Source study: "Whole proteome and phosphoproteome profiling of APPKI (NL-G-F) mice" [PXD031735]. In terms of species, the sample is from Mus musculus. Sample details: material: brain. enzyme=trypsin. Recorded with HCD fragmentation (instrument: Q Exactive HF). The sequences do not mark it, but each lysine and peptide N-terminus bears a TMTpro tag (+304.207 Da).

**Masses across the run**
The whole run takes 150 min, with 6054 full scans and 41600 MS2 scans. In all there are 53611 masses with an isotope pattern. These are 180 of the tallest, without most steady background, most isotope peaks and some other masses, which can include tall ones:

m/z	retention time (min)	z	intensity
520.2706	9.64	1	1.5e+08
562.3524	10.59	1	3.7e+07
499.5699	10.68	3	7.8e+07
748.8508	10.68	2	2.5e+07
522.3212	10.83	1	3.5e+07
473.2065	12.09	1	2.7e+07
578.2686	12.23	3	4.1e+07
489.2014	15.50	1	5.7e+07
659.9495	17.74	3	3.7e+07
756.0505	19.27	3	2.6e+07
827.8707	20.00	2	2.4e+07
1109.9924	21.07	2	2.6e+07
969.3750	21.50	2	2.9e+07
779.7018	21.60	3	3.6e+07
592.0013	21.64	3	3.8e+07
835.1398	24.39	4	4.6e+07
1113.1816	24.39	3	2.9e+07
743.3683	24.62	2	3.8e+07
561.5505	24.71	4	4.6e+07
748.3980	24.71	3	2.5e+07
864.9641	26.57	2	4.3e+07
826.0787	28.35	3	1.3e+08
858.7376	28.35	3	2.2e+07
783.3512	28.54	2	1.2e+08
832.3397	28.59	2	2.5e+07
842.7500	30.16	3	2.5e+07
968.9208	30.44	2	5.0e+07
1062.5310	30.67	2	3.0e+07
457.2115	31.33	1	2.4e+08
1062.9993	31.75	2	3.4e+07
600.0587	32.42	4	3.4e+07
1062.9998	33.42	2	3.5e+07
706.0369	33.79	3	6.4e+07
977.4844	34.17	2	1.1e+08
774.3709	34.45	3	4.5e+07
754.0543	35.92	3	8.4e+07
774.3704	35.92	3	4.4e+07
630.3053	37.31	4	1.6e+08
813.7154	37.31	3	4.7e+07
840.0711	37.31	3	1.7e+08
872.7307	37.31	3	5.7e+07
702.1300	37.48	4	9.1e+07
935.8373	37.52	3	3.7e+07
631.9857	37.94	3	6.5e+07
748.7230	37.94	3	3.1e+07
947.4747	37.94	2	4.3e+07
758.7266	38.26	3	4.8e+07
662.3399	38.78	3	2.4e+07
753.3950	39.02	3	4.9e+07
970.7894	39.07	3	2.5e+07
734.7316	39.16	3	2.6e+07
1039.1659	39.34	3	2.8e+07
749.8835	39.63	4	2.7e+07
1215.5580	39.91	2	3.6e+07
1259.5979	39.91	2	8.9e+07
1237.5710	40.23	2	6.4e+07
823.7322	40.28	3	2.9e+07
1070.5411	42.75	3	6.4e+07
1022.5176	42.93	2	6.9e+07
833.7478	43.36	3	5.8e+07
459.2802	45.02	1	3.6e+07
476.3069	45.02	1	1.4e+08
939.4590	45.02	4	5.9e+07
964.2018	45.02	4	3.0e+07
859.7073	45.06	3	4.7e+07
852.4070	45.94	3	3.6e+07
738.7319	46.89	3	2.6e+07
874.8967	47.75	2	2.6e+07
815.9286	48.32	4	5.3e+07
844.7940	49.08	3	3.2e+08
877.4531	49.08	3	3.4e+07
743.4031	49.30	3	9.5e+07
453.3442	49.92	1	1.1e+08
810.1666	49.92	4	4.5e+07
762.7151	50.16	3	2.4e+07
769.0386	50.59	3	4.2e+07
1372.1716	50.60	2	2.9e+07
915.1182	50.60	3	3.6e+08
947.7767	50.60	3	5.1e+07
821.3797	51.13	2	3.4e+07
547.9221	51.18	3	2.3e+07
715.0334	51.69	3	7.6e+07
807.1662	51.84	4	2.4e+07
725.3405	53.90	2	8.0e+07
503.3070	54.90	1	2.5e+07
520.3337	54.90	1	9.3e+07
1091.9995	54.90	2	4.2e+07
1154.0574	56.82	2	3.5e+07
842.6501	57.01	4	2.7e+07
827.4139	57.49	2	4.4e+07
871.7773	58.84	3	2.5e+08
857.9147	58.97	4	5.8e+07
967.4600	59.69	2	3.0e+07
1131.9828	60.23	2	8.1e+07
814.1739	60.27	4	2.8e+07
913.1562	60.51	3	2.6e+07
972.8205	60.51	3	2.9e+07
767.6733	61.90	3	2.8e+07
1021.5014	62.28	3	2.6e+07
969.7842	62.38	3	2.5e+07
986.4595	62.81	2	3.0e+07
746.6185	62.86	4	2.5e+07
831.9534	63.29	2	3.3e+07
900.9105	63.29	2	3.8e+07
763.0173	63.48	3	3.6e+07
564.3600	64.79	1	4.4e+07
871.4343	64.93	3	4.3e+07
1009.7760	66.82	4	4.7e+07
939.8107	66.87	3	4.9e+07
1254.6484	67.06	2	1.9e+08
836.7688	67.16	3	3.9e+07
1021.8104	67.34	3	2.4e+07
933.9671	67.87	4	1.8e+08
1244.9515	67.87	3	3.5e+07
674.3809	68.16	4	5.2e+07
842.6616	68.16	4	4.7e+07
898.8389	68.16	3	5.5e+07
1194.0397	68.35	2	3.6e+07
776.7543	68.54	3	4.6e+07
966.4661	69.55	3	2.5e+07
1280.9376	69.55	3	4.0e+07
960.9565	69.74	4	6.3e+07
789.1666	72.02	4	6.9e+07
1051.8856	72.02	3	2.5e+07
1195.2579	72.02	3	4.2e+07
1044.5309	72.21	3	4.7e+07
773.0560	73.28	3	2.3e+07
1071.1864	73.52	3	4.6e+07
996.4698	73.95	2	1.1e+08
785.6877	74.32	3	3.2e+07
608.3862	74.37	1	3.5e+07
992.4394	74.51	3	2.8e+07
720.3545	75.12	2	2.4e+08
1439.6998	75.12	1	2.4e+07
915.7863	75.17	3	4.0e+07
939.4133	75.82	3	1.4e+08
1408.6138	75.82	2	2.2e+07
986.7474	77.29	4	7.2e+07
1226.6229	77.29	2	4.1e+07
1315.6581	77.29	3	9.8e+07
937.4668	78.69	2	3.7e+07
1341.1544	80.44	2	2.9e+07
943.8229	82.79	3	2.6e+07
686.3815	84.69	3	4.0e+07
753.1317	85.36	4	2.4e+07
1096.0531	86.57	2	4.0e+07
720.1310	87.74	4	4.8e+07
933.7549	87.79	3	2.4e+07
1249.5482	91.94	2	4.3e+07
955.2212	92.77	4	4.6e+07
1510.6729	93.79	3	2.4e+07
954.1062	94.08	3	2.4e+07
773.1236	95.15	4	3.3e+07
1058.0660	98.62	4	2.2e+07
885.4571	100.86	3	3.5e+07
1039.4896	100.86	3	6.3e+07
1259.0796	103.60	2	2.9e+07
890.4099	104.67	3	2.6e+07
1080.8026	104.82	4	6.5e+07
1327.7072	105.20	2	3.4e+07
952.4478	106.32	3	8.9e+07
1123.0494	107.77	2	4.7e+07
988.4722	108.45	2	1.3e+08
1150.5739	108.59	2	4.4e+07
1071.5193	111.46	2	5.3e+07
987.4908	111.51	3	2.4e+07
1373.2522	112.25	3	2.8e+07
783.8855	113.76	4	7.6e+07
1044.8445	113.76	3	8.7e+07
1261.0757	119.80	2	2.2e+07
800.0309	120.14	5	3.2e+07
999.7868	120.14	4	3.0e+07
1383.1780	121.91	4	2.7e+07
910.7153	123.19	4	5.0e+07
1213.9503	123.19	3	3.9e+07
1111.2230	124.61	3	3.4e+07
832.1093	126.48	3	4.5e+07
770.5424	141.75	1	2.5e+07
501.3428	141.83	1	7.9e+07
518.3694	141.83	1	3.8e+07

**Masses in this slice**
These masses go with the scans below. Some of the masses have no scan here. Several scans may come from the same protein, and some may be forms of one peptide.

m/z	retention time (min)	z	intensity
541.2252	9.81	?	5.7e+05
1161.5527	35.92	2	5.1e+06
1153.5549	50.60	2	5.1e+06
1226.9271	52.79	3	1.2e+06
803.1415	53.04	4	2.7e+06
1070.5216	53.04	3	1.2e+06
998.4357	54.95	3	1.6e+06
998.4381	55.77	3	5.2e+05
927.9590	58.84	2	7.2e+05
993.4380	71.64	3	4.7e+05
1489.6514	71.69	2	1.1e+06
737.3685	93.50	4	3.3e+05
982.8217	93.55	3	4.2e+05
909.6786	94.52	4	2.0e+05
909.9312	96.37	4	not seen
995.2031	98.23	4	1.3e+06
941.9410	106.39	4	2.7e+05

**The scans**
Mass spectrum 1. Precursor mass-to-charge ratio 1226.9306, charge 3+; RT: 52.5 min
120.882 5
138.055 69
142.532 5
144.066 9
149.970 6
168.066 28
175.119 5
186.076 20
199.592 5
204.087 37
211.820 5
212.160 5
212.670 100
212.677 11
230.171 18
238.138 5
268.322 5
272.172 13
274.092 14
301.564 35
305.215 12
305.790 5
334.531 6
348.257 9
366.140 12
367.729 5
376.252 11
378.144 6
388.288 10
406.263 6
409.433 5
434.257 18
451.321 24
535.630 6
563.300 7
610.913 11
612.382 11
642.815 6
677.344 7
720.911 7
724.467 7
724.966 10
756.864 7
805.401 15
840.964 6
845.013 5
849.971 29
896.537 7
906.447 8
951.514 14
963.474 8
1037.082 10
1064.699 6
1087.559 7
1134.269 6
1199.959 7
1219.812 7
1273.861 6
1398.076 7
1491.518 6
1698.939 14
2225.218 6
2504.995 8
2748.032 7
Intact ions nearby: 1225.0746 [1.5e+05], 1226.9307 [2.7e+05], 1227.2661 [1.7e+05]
Top candidate: EENQTGPTTT[Phospho]PS[Phospho]DTQDLDM[Oxidation]KKPR with an M+1 precursor (15%) / EENQTGPT[Phospho]TTPS[Phospho]DTQDLDM[Oxidation]KKPR with an M+1 precursor (15%) / EENQTGPT[Phospho]TT[Phospho]PSDTQDLDM[Oxidation]KKPR with an M+1 precursor (15%) / EENQTGPTT[Phospho]T[Phospho]PSDTQDLDM[Oxidation]KKPR with an M+1 precursor (10%) / anything else (45%)
Same sequence; the site is what is uncertain.
From: Paralemmin-1 (Palm, Q9Z0P4), if the peptide is right
Matched peaks, assuming the first:
m/z 175.119: y1
m/z 272.172: y2
m/z 434.257: b1
m/z 563.300: b2
m/z 677.344: b3
m/z 805.401: b4
m/z 906.447: b5
m/z 963.474: b6
m/z 1219.812: y5-CH4SO
m/z 406.263: a1
m/z 305.215: intact tag

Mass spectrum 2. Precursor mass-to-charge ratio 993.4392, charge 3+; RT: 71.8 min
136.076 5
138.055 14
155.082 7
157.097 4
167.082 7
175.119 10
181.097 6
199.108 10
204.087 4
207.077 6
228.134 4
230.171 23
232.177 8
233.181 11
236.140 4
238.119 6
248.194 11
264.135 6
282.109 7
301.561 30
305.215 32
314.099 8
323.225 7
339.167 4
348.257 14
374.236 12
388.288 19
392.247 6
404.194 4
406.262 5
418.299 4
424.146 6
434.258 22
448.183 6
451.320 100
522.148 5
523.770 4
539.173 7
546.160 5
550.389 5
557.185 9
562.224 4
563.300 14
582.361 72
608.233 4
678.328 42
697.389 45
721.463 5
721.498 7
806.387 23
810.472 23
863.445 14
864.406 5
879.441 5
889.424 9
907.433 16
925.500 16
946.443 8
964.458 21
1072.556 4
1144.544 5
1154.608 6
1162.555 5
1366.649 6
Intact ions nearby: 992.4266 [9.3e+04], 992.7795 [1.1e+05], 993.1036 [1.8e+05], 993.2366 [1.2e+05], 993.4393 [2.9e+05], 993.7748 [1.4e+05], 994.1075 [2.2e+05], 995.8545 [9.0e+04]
Top candidate: EEN[Deamidated]QT[Phospho]GPT[Phospho]TTPSDTQDLDMK with an M+1 precursor (90%)
From: Paralemmin-1 (Palm, Q9Z0P4)
Matched peaks:
m/z 451.320: y1
m/z 582.361: y2
m/z 697.389: y3
m/z 810.472: y4
m/z 925.500: y5
m/z 1154.608: y7
m/z 434.258: b1
m/z 563.300: b2
m/z 678.328: b3
m/z 806.387: b4
m/z 889.424: b5-H3PO4
m/z 946.443: b6-H3PO4
m/z 406.262: a1
m/z 155.082: int GP
m/z 181.097: int TP-H2O
m/z 199.108: int TP
m/z 305.215: intact tag

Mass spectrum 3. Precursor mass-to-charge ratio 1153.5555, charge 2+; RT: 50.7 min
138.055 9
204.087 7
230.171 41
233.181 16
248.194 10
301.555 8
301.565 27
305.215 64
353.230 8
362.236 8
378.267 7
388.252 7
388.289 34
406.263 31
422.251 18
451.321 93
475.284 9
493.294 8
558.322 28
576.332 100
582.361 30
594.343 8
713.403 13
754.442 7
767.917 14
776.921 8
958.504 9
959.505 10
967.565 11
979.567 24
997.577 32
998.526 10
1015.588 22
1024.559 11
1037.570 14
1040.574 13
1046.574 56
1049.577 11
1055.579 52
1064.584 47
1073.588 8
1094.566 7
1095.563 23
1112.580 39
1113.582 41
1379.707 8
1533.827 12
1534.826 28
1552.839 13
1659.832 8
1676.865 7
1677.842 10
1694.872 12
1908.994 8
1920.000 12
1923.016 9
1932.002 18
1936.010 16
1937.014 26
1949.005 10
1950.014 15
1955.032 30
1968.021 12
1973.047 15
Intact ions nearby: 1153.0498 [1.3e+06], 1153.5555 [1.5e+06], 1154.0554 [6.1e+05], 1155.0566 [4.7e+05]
Top candidate: TST[Phospho]PVRS[Phospho]PGGSTMMK with an M+1 precursor (95%)
From: Paralemmin-1 (Palm, Q9Z0P4)
Matched peaks:
m/z 451.321: y1
m/z 582.361: y2
m/z 713.403: y3
m/z 958.504: y6
m/z 1112.580: y8
m/z 406.263: b1
m/z 493.294: b2
m/z 1094.566: y8-H2O
m/z 1533.827: y12-H3PO4
m/z 475.284: b2-H2O
m/z 576.332: b3-H3PO4
m/z 1095.563: b7-H3PO4
m/z 378.267: a1
m/z 353.230: int PVR
m/z 305.215: intact tag
m/z 959.505: y6 M+1
m/z 1113.582: y8 M+1
m/z 1534.826: y12-H3PO4 M+1

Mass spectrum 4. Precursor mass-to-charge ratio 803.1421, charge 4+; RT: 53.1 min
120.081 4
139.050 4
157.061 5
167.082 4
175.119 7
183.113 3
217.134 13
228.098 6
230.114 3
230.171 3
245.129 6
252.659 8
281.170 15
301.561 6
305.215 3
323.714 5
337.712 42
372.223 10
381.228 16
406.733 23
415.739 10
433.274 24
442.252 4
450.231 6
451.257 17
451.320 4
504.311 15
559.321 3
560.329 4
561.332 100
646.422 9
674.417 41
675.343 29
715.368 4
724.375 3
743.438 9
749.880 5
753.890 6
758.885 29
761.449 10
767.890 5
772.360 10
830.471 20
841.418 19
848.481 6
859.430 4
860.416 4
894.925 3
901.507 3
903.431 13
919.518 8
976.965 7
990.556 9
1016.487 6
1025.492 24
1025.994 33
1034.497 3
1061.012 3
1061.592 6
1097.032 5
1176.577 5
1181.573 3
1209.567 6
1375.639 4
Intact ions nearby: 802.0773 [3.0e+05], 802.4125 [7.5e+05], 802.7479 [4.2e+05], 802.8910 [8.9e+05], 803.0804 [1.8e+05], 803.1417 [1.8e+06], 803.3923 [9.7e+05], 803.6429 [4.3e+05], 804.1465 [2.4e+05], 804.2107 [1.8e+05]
Top candidate: QAGLSSAAAPFSSDS[Phospho]PRPTHPSPQSSTR with an M+1 precursor (55%) / QAGLSSAAAPFSSDSPRPT[Phospho]HPSPQSSTR with an M+1 precursor (15%) / QAGLSSAAAPFSS[Phospho]DSPRPTHPSPQSSTR with an M+1 precursor (10%) / QAGLSSAAAPFS[Phospho]SDSPRPTHPSPQSSTR with an M+1 precursor (10%)
Same sequence; the site is what is uncertain.
From: Calmodulin-regulated spectrin-associated protein 2 (Camsap2, Q8C1B1)
Matched peaks, assuming the first:
m/z 175.119: y1
m/z 450.231: y4
m/z 675.343: y6
m/z 859.430: y8
m/z 724.375: y13^2+
m/z 433.274: b1
m/z 504.311: b2
m/z 561.332: b3
m/z 674.417: b4
m/z 761.449: b5
m/z 848.481: b6
m/z 919.518: b7
m/z 990.556: b8
m/z 1061.592: b9
m/z 841.418: y8-H2O
m/z 1176.577: y11-H2O
m/z 715.368: y13-H2O^2+
m/z 758.885: y14-H3PO4^2+
m/z 903.431: y17-H3PO4^2+
m/z 976.965: y18-H3PO4^2+
m/z 1025.492: y19-H3PO4^2+
m/z 1061.012: y20-H3PO4^2+
m/z 743.438: b5-H2O
m/z 830.471: b6-H2O
m/z 901.507: b7-H2O
m/z 646.422: a4
m/z 217.134: int PF-CO
m/z 230.114: int SAA
m/z 245.129: int PF
m/z 120.081: immonium F
m/z 305.215: intact tag
m/z 1025.994: y19-H3PO4^2+ M+1

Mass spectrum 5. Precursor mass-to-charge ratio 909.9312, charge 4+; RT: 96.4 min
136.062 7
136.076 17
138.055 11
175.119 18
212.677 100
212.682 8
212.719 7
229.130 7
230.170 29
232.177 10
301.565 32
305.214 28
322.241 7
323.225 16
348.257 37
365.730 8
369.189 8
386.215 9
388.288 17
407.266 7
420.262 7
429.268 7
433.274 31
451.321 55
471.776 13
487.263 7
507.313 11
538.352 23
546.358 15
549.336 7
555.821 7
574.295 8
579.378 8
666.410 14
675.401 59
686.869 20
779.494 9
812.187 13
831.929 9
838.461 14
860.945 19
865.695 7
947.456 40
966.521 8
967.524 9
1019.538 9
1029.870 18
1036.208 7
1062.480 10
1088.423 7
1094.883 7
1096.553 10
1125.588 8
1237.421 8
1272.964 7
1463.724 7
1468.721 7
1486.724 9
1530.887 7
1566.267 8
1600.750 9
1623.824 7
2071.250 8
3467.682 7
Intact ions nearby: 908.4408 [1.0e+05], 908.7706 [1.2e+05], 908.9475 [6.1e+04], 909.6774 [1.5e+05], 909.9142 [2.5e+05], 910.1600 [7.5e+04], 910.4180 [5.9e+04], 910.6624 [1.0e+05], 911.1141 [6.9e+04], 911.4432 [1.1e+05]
Top candidate: RTSVHGVS[Phospho]FDIS[Phospho]FDKEDSAQSSTPNR with an M+1 precursor (60%) / RTS[Phospho]VHGVSFDIS[Phospho]FDKEDSAQSSTPNR with an M+1 precursor (15%) / RT[Phospho]SVHGVSFDIS[Phospho]FDKEDSAQSSTPNR with an M+1 precursor (10%)
Same sequence; the site is what is uncertain.
From: Calmodulin-regulated spectrin-associated protein 2 (Camsap2, Q8C1B1)
Matched peaks, assuming the first:
m/z 175.119: y1
m/z 386.215: y3
m/z 487.263: y4
m/z 574.295: y5
m/z 947.456: y9
m/z 1062.480: y10
m/z 1623.824: y12
m/z 471.776: b6^2+
m/z 369.189: y3-NH3
m/z 365.730: b4-H2O^2+
m/z 555.821: b8-H3PO4^2+
m/z 686.869: b10-H3PO4^2+
m/z 305.214: intact tag

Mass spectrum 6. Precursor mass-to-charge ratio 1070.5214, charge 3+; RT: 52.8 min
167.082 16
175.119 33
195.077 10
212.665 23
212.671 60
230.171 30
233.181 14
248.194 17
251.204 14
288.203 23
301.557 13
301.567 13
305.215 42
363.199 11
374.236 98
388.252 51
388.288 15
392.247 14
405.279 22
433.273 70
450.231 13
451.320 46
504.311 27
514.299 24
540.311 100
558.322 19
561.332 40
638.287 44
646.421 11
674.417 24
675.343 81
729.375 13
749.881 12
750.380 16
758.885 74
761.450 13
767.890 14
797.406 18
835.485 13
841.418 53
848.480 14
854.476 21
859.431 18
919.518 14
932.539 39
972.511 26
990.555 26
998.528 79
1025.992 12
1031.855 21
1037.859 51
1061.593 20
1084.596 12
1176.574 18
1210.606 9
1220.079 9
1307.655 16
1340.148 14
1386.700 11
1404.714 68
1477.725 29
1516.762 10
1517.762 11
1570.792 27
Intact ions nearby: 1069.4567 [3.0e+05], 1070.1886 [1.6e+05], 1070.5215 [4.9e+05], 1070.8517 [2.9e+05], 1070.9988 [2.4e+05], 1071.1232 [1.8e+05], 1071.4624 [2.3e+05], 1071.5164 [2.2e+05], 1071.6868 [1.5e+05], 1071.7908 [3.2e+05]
Top candidate: QAGLSSAAAPFSSDS[Phospho]PRPTHPSPQSSTR with an M+1 precursor (35%) / QAGLSSAAAPFSSDSPRPTHPS[Phospho]PQSSTR with an M+1 precursor (30%) / QAGLSSAAAPFSSDSPRPT[Phospho]HPSPQSSTR with an M+1 precursor (25%)
Same sequence; the site is what is uncertain.
From: Calmodulin-regulated spectrin-associated protein 2 (Camsap2, Q8C1B1)
Matched peaks, assuming the first:
m/z 175.119: y1
m/z 363.199: y3
m/z 450.231: y4
m/z 675.343: y6
m/z 859.431: y8
m/z 433.273: b1
m/z 504.311: b2
m/z 561.332: b3
m/z 674.417: b4
m/z 761.450: b5
m/z 848.480: b6
m/z 919.518: b7
m/z 990.555: b8
m/z 1061.593: b9
m/z 841.418: y8-H2O
m/z 1176.574: y11-H2O
m/z 1516.762: y14-H3PO4
m/z 758.885: y14-H3PO4^2+
m/z 405.279: a1
m/z 646.421: a4
m/z 305.215: intact tag
m/z 1517.762: y14-H3PO4 M+1

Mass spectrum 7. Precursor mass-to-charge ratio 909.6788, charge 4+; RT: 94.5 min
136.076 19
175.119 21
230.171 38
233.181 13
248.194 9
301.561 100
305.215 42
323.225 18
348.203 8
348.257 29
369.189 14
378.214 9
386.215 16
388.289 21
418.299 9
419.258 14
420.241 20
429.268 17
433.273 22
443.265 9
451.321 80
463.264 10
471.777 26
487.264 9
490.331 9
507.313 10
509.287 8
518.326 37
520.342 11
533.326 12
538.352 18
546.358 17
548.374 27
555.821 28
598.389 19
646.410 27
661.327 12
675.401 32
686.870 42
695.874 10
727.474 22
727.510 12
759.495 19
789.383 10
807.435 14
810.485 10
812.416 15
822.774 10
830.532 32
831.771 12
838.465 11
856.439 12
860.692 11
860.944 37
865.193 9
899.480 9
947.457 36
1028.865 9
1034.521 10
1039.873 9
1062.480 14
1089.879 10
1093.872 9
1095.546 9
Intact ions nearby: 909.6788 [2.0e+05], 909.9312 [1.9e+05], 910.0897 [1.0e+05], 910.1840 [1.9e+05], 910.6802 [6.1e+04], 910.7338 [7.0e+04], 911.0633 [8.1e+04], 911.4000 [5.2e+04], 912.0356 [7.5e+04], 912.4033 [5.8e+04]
Top candidate: RTSVHGVS[Phospho]FDIS[Phospho]FDKEDSAQSSTPNR (90%)
From: Calmodulin-regulated spectrin-associated protein 2 (Camsap2, Q8C1B1)
Matched peaks:
m/z 175.119: y1
m/z 386.215: y3
m/z 487.264: y4
m/z 661.327: y6
m/z 789.383: y7
m/z 947.457: y9
m/z 1062.480: y10
m/z 812.416: y12^2+
m/z 443.265: b5^2+
m/z 471.777: b6^2+
m/z 369.189: y3-NH3
m/z 1034.521: y16-H3PO4^2+
m/z 463.264: b6-NH3^2+
m/z 555.821: b8-H3PO4^2+
m/z 686.870: b10-H3PO4^2+
m/z 305.215: intact tag

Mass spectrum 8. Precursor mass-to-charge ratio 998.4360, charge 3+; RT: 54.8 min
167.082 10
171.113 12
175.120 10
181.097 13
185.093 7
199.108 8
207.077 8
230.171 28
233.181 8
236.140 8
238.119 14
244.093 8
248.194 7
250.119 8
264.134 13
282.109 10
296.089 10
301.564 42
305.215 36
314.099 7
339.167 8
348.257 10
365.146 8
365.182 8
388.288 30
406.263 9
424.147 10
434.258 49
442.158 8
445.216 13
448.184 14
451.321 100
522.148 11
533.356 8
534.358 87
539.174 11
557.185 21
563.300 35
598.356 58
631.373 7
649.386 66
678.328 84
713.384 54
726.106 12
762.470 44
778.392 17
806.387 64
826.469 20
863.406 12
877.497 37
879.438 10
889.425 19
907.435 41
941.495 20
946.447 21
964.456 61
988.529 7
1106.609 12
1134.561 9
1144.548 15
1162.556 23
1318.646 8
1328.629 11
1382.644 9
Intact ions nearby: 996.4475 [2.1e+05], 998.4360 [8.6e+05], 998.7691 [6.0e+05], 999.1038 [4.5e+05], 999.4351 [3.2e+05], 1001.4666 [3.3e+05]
Top candidate: EEN[Deamidated]QT[Phospho]GPT[Phospho]TTPSDTQDLDM[Oxidation]K (85%) / anything else (15%)
From: Paralemmin-1 (Palm, Q9Z0P4)
Matched peaks:
m/z 451.321: y1
m/z 598.356: y2
m/z 713.384: y3
m/z 826.469: y4
m/z 941.495: y5
m/z 434.258: b1
m/z 563.300: b2
m/z 678.328: b3
m/z 806.387: b4
m/z 534.358: y2-CH4SO
m/z 649.386: y3-CH4SO
m/z 762.470: y4-CH4SO
m/z 877.497: y5-CH4SO
m/z 1106.609: y7-CH4SO
m/z 889.425: b5-H3PO4
m/z 946.447: b6-H3PO4
m/z 406.263: a1
m/z 778.392: a4
m/z 305.215: intact tag

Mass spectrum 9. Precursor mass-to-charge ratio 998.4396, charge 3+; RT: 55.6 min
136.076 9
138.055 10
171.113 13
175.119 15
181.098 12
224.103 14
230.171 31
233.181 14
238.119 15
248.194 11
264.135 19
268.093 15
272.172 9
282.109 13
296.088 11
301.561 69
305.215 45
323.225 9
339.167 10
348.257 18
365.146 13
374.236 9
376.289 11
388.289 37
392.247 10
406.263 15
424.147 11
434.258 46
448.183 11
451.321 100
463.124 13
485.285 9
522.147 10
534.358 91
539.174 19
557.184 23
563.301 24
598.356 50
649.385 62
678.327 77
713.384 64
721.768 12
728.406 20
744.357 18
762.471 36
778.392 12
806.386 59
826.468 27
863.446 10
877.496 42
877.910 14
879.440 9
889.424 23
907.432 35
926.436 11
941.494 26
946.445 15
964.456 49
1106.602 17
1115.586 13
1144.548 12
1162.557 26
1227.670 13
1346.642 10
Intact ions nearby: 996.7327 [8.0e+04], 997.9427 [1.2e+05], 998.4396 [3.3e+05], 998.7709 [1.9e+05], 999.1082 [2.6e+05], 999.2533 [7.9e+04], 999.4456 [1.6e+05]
Same precursor as scan 8. Recurring here: that scan's b2, b3, b4, y1, y2, y3, y4 and y5.
Top candidate: EEN[Deamidated]QT[Phospho]GPT[Phospho]TTPSDTQDLDM[Oxidation]K (90%)
From: Paralemmin-1 (Palm, Q9Z0P4)
Matched peaks:
m/z 451.321: y1
m/z 598.356: y2
m/z 713.384: y3
m/z 826.468: y4
m/z 941.494: y5
m/z 434.258: b1
m/z 563.301: b2
m/z 678.327: b3
m/z 806.386: b4
m/z 534.358: y2-CH4SO
m/z 649.385: y3-CH4SO
m/z 762.471: y4-CH4SO
m/z 877.496: y5-CH4SO
m/z 1106.602: y7-CH4SO
m/z 889.424: b5-H3PO4
m/z 946.445: b6-H3PO4
m/z 406.263: a1
m/z 778.392: a4
m/z 305.215: intact tag

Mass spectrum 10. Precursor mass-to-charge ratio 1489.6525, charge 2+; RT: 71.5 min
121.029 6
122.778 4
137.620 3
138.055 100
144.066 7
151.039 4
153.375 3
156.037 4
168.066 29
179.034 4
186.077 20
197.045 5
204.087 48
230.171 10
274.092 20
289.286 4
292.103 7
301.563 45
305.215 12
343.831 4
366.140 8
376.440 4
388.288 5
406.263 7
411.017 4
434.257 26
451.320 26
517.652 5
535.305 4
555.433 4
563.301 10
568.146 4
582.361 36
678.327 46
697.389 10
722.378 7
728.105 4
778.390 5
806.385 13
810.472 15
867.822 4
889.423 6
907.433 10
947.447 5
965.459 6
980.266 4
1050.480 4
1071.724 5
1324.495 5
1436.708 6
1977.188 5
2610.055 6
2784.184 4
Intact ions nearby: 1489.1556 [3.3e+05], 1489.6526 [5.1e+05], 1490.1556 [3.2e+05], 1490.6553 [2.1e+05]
Top candidate: EEN[Deamidated]QT[Phospho]GPT[Phospho]TTPSDTQDLDMK with an M+1 precursor (80%) / anything else (20%)
From: Paralemmin-1 (Palm, Q9Z0P4), if the peptide is right
Matched peaks:
m/z 451.320: y1
m/z 582.361: y2
m/z 697.389: y3
m/z 810.472: y4
m/z 434.257: b1
m/z 563.301: b2
m/z 678.327: b3
m/z 806.385: b4
m/z 889.423: b5-H3PO4
m/z 406.263: a1
m/z 535.305: a2
m/z 778.390: a4
m/z 305.215: intact tag

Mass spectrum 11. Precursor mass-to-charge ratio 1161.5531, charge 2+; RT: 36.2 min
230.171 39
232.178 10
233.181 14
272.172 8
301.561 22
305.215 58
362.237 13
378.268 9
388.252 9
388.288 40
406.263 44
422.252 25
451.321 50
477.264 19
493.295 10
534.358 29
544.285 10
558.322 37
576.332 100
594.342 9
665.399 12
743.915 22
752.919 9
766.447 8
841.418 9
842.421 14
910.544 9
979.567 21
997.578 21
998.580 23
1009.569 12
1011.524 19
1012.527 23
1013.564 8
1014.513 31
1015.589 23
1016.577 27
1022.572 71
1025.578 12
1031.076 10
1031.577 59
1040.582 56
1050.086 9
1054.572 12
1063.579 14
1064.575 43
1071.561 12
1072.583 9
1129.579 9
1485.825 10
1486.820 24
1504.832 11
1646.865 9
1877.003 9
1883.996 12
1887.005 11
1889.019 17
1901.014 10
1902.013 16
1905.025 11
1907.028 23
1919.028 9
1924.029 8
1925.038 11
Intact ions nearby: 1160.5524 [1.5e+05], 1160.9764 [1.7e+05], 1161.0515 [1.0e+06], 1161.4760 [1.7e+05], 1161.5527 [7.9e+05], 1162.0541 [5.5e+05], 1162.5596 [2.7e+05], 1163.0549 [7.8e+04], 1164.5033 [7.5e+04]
Top candidate: TSTPVRS[Phospho]PGGST[Phospho]MM[Oxidation]K with an M+1 precursor (25%) / TSTPVRS[Phospho]PGGS[Phospho]TM[Oxidation]MK with an M+1 precursor (20%) / TSTPVRS[Phospho]PGGS[Phospho]TMM[Oxidation]K with an M+1 precursor (20%) / TSTPVRSPGGS[Phospho]T[Phospho]MM[Oxidation]K with an M+1 precursor (5%) / anything else (30%)
Same sequence; the site is what is uncertain.
From: Paralemmin-1 (Palm, Q9Z0P4), if the peptide is right
Matched peaks, assuming the first:
m/z 451.321: y1
m/z 406.263: b1
m/z 493.295: b2
m/z 594.342: b3
m/z 534.358: y2-CH4SO
m/z 665.399: y3-CH4SO
m/z 576.332: b3-H2O
m/z 1015.589: b7-H3PO4
m/z 378.268: a1
m/z 305.215: intact tag

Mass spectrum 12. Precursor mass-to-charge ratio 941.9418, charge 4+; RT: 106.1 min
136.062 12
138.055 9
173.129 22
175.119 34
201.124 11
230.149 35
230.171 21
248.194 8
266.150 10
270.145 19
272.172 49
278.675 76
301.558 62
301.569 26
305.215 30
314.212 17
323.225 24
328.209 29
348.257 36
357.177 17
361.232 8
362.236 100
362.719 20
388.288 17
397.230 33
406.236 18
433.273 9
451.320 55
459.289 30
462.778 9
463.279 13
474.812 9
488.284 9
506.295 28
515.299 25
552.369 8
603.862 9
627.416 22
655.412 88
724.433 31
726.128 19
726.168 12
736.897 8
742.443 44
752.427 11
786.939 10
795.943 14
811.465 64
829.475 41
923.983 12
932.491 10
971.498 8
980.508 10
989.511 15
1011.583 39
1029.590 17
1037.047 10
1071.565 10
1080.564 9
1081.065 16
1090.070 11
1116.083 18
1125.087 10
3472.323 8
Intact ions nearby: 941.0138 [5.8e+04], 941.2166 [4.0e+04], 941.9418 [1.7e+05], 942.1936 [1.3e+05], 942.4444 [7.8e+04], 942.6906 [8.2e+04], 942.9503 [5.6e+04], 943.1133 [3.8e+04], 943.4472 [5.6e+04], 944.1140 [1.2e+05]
Top candidate: GPPVSSLSLASLNTGDS[Phospho]ES[Phospho]VHS[Phospho]GKRT[Phospho]PR (15%) / GPPVSSLSLAS[Phospho]LNTGDSES[Phospho]VHS[Phospho]GKRT[Phospho]PR (15%) / GPPVSSLSLAS[Phospho]LNTGDS[Phospho]ESVHS[Phospho]GKRT[Phospho]PR (10%) / GPPVSSLSLAS[Phospho]LNTGDS[Phospho]ES[Phospho]VHSGKRT[Phospho]PR (10%) / anything else (50%)
Same sequence; the site is what is uncertain.
From: Calmodulin-regulated spectrin-associated protein 2 (Camsap2, Q8C1B1), if the peptide is right
Matched peaks, assuming the first:
m/z 175.119: y1
m/z 272.172: y2
m/z 362.236: b1
m/z 459.289: b2
m/z 655.412: b4
m/z 742.443: b5
m/z 829.475: b6
m/z 1029.590: b8
m/z 724.433: b5-H2O
m/z 811.465: b6-H2O
m/z 1011.583: b8-H2O
m/z 627.416: a4
m/z 305.215: intact tag

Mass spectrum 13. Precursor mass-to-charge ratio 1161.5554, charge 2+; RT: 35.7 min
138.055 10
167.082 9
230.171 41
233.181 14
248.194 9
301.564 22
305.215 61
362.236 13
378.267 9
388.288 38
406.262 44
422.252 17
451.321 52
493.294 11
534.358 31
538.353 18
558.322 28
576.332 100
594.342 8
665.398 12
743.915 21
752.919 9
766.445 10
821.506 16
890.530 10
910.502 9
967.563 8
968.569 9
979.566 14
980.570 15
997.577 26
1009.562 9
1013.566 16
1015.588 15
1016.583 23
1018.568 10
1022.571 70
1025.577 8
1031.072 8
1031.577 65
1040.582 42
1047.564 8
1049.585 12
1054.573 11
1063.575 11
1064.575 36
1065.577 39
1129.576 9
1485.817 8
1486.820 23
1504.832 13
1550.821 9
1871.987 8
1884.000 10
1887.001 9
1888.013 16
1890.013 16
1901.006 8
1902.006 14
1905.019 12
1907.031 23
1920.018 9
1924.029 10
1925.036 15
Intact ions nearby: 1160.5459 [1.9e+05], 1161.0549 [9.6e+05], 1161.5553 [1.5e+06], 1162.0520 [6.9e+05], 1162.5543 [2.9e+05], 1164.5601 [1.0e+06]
Top candidate: TSTPVRS[Phospho]PGGST[Phospho]MM[Oxidation]K with an M+1 precursor (20%) / TSTPVRS[Phospho]PGGS[Phospho]TM[Oxidation]MK with an M+1 precursor (20%) / TSTPVRS[Phospho]PGGS[Phospho]TMM[Oxidation]K with an M+1 precursor (20%) / anything else (40%)
Same sequence; the site is what is uncertain.
From: Paralemmin-1 (Palm, Q9Z0P4), if the peptide is right
Matched peaks, assuming the first:
m/z 451.321: y1
m/z 406.262: b1
m/z 493.294: b2
m/z 594.342: b3
m/z 534.358: y2-CH4SO
m/z 665.398: y3-CH4SO
m/z 576.332: b3-H2O
m/z 1015.588: b7-H3PO4
m/z 378.267: a1
m/z 305.215: intact tag
m/z 1016.583: b7-H3PO4 M+1

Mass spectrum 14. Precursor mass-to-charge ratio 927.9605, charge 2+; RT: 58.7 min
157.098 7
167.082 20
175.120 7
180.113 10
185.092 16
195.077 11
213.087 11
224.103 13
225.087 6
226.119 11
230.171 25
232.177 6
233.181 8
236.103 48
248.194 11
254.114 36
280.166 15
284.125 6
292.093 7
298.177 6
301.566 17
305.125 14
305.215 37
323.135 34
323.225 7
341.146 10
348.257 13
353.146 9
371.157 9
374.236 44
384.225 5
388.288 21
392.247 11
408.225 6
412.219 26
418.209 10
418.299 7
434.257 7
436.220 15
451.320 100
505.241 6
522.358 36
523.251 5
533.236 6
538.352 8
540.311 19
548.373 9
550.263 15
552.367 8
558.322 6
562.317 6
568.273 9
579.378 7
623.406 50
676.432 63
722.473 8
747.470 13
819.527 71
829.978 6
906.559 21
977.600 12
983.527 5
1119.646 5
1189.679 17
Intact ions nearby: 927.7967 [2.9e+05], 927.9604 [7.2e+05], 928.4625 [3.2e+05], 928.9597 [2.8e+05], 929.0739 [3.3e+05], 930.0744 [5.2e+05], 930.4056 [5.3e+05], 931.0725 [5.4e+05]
Top candidate: S[Phospho]PS[Phospho]PQFAPQK (95%)
From: Protein Shroom2 (Shroom2, A2ALU4)
Matched peaks:
m/z 451.320: y1
m/z 579.378: y2
m/z 676.432: y3
m/z 747.470: y4
m/z 1119.646: y7
m/z 305.215: intact tag

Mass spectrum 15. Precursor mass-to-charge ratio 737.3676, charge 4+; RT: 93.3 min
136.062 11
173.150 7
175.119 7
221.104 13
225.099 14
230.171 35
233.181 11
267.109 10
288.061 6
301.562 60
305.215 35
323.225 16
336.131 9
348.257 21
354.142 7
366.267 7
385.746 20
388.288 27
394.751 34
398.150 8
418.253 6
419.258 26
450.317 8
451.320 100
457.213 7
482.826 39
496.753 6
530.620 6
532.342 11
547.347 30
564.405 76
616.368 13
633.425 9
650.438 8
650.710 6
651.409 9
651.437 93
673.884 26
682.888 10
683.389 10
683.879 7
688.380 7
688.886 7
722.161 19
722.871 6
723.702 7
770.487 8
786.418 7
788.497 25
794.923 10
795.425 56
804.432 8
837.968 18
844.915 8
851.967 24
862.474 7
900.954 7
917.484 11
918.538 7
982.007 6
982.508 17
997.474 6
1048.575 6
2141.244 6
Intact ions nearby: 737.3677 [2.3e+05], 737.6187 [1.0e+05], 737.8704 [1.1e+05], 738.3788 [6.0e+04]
Top candidate: NLKES[Phospho]S[Phospho]DENLMEHSLK (99%)
From: Bone morphogenetic protein receptor type-2 (Bmpr2, O35607)
Matched peaks:
m/z 451.320: y1
m/z 564.405: y2
m/z 651.437: y3
m/z 788.497: y4
m/z 394.751: y4^2+
m/z 1048.575: y6
m/z 419.258: b1
m/z 532.342: b2
m/z 482.826: b3^2+
m/z 547.347: b4^2+
m/z 633.425: y3-H2O
m/z 770.487: y4-H2O
m/z 385.746: y4-H2O^2+
m/z 722.871: b7-H3PO4^2+
m/z 900.954: b10-H3PO4^2+
m/z 225.099: int HS
m/z 267.109: int EH
m/z 336.131: int EHS-H2O
m/z 354.142: int EHS
m/z 398.150: int MEH
m/z 305.215: intact tag

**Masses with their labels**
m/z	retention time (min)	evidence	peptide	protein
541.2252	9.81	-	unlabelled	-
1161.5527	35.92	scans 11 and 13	TSTPVRS[Phospho]PGGST[Phospho]MM[Oxidation]K with an M+1 precursor (only a guess)	Palm, if the peptide is right
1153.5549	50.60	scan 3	TST[Phospho]PVRS[Phospho]PGGSTMMK with an M+1 precursor	Palm
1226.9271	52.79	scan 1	EENQTGPTTT[Phospho]PS[Phospho]DTQDLDM[Oxidation]KKPR with an M+1 precursor (only a guess)	Palm, if the peptide is right
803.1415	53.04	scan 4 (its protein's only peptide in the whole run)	QAGLSSAAAPFSSDS[Phospho]PRPTHPSPQSSTR with an M+1 precursor (site uncertain)	Camsap2 (rests on one peptide)
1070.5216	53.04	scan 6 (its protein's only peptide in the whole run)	QAGLSSAAAPFSSDS[Phospho]PRPTHPSPQSSTR with an M+1 precursor (site uncertain)	Camsap2 (rests on one peptide)
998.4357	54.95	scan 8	EEN[Deamidated]QT[Phospho]GPT[Phospho]TTPSDTQDLDM[Oxidation]K	Palm
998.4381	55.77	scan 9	EEN[Deamidated]QT[Phospho]GPT[Phospho]TTPSDTQDLDM[Oxidation]K	Palm
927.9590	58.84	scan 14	S[Phospho]PS[Phospho]PQFAPQK	Shroom2
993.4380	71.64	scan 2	EEN[Deamidated]QT[Phospho]GPT[Phospho]TTPSDTQDLDMK with an M+1 precursor	Palm
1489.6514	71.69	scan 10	EEN[Deamidated]QT[Phospho]GPT[Phospho]TTPSDTQDLDMK with an M+1 precursor (uncertain)	Palm, if the peptide is right
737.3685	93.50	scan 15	NLKES[Phospho]S[Phospho]DENLMEHSLK	Bmpr2
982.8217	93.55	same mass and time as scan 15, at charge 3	NLKES[Phospho]S[Phospho]DENLMEHSLK	Bmpr2
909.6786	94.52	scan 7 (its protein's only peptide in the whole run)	RTSVHGVS[Phospho]FDIS[Phospho]FDKEDSAQSSTPNR	Camsap2 (rests on one peptide)
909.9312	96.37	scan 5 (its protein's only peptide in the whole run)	RTSVHGVS[Phospho]FDIS[Phospho]FDKEDSAQSSTPNR with an M+1 precursor (site uncertain)	Camsap2 (rests on one peptide)
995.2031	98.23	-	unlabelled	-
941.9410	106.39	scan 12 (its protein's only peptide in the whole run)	GPPVSSLSLASLNTGDS[Phospho]ES[Phospho]VHS[Phospho]GKRT[Phospho]PR (only a guess)	Camsap2, if the peptide is right (rests on one peptide)

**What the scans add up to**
- Scans 2, 3, 8 and 9: 2 peptides of Paralemmin-1 (Palm, Q9Z0P4). These scans cover residues 151-165 and 354-373 of its 383 residues. Scans 1, 10, 11 and 13 may belong here too.
- Scans 4, 5, 6 and 7: 2 peptides of Calmodulin-regulated spectrin-associated protein 2 (Camsap2, Q8C1B1). These scans cover residues 407-432 and 922-949 of its 1461 residues. Scan 12 may belong here too.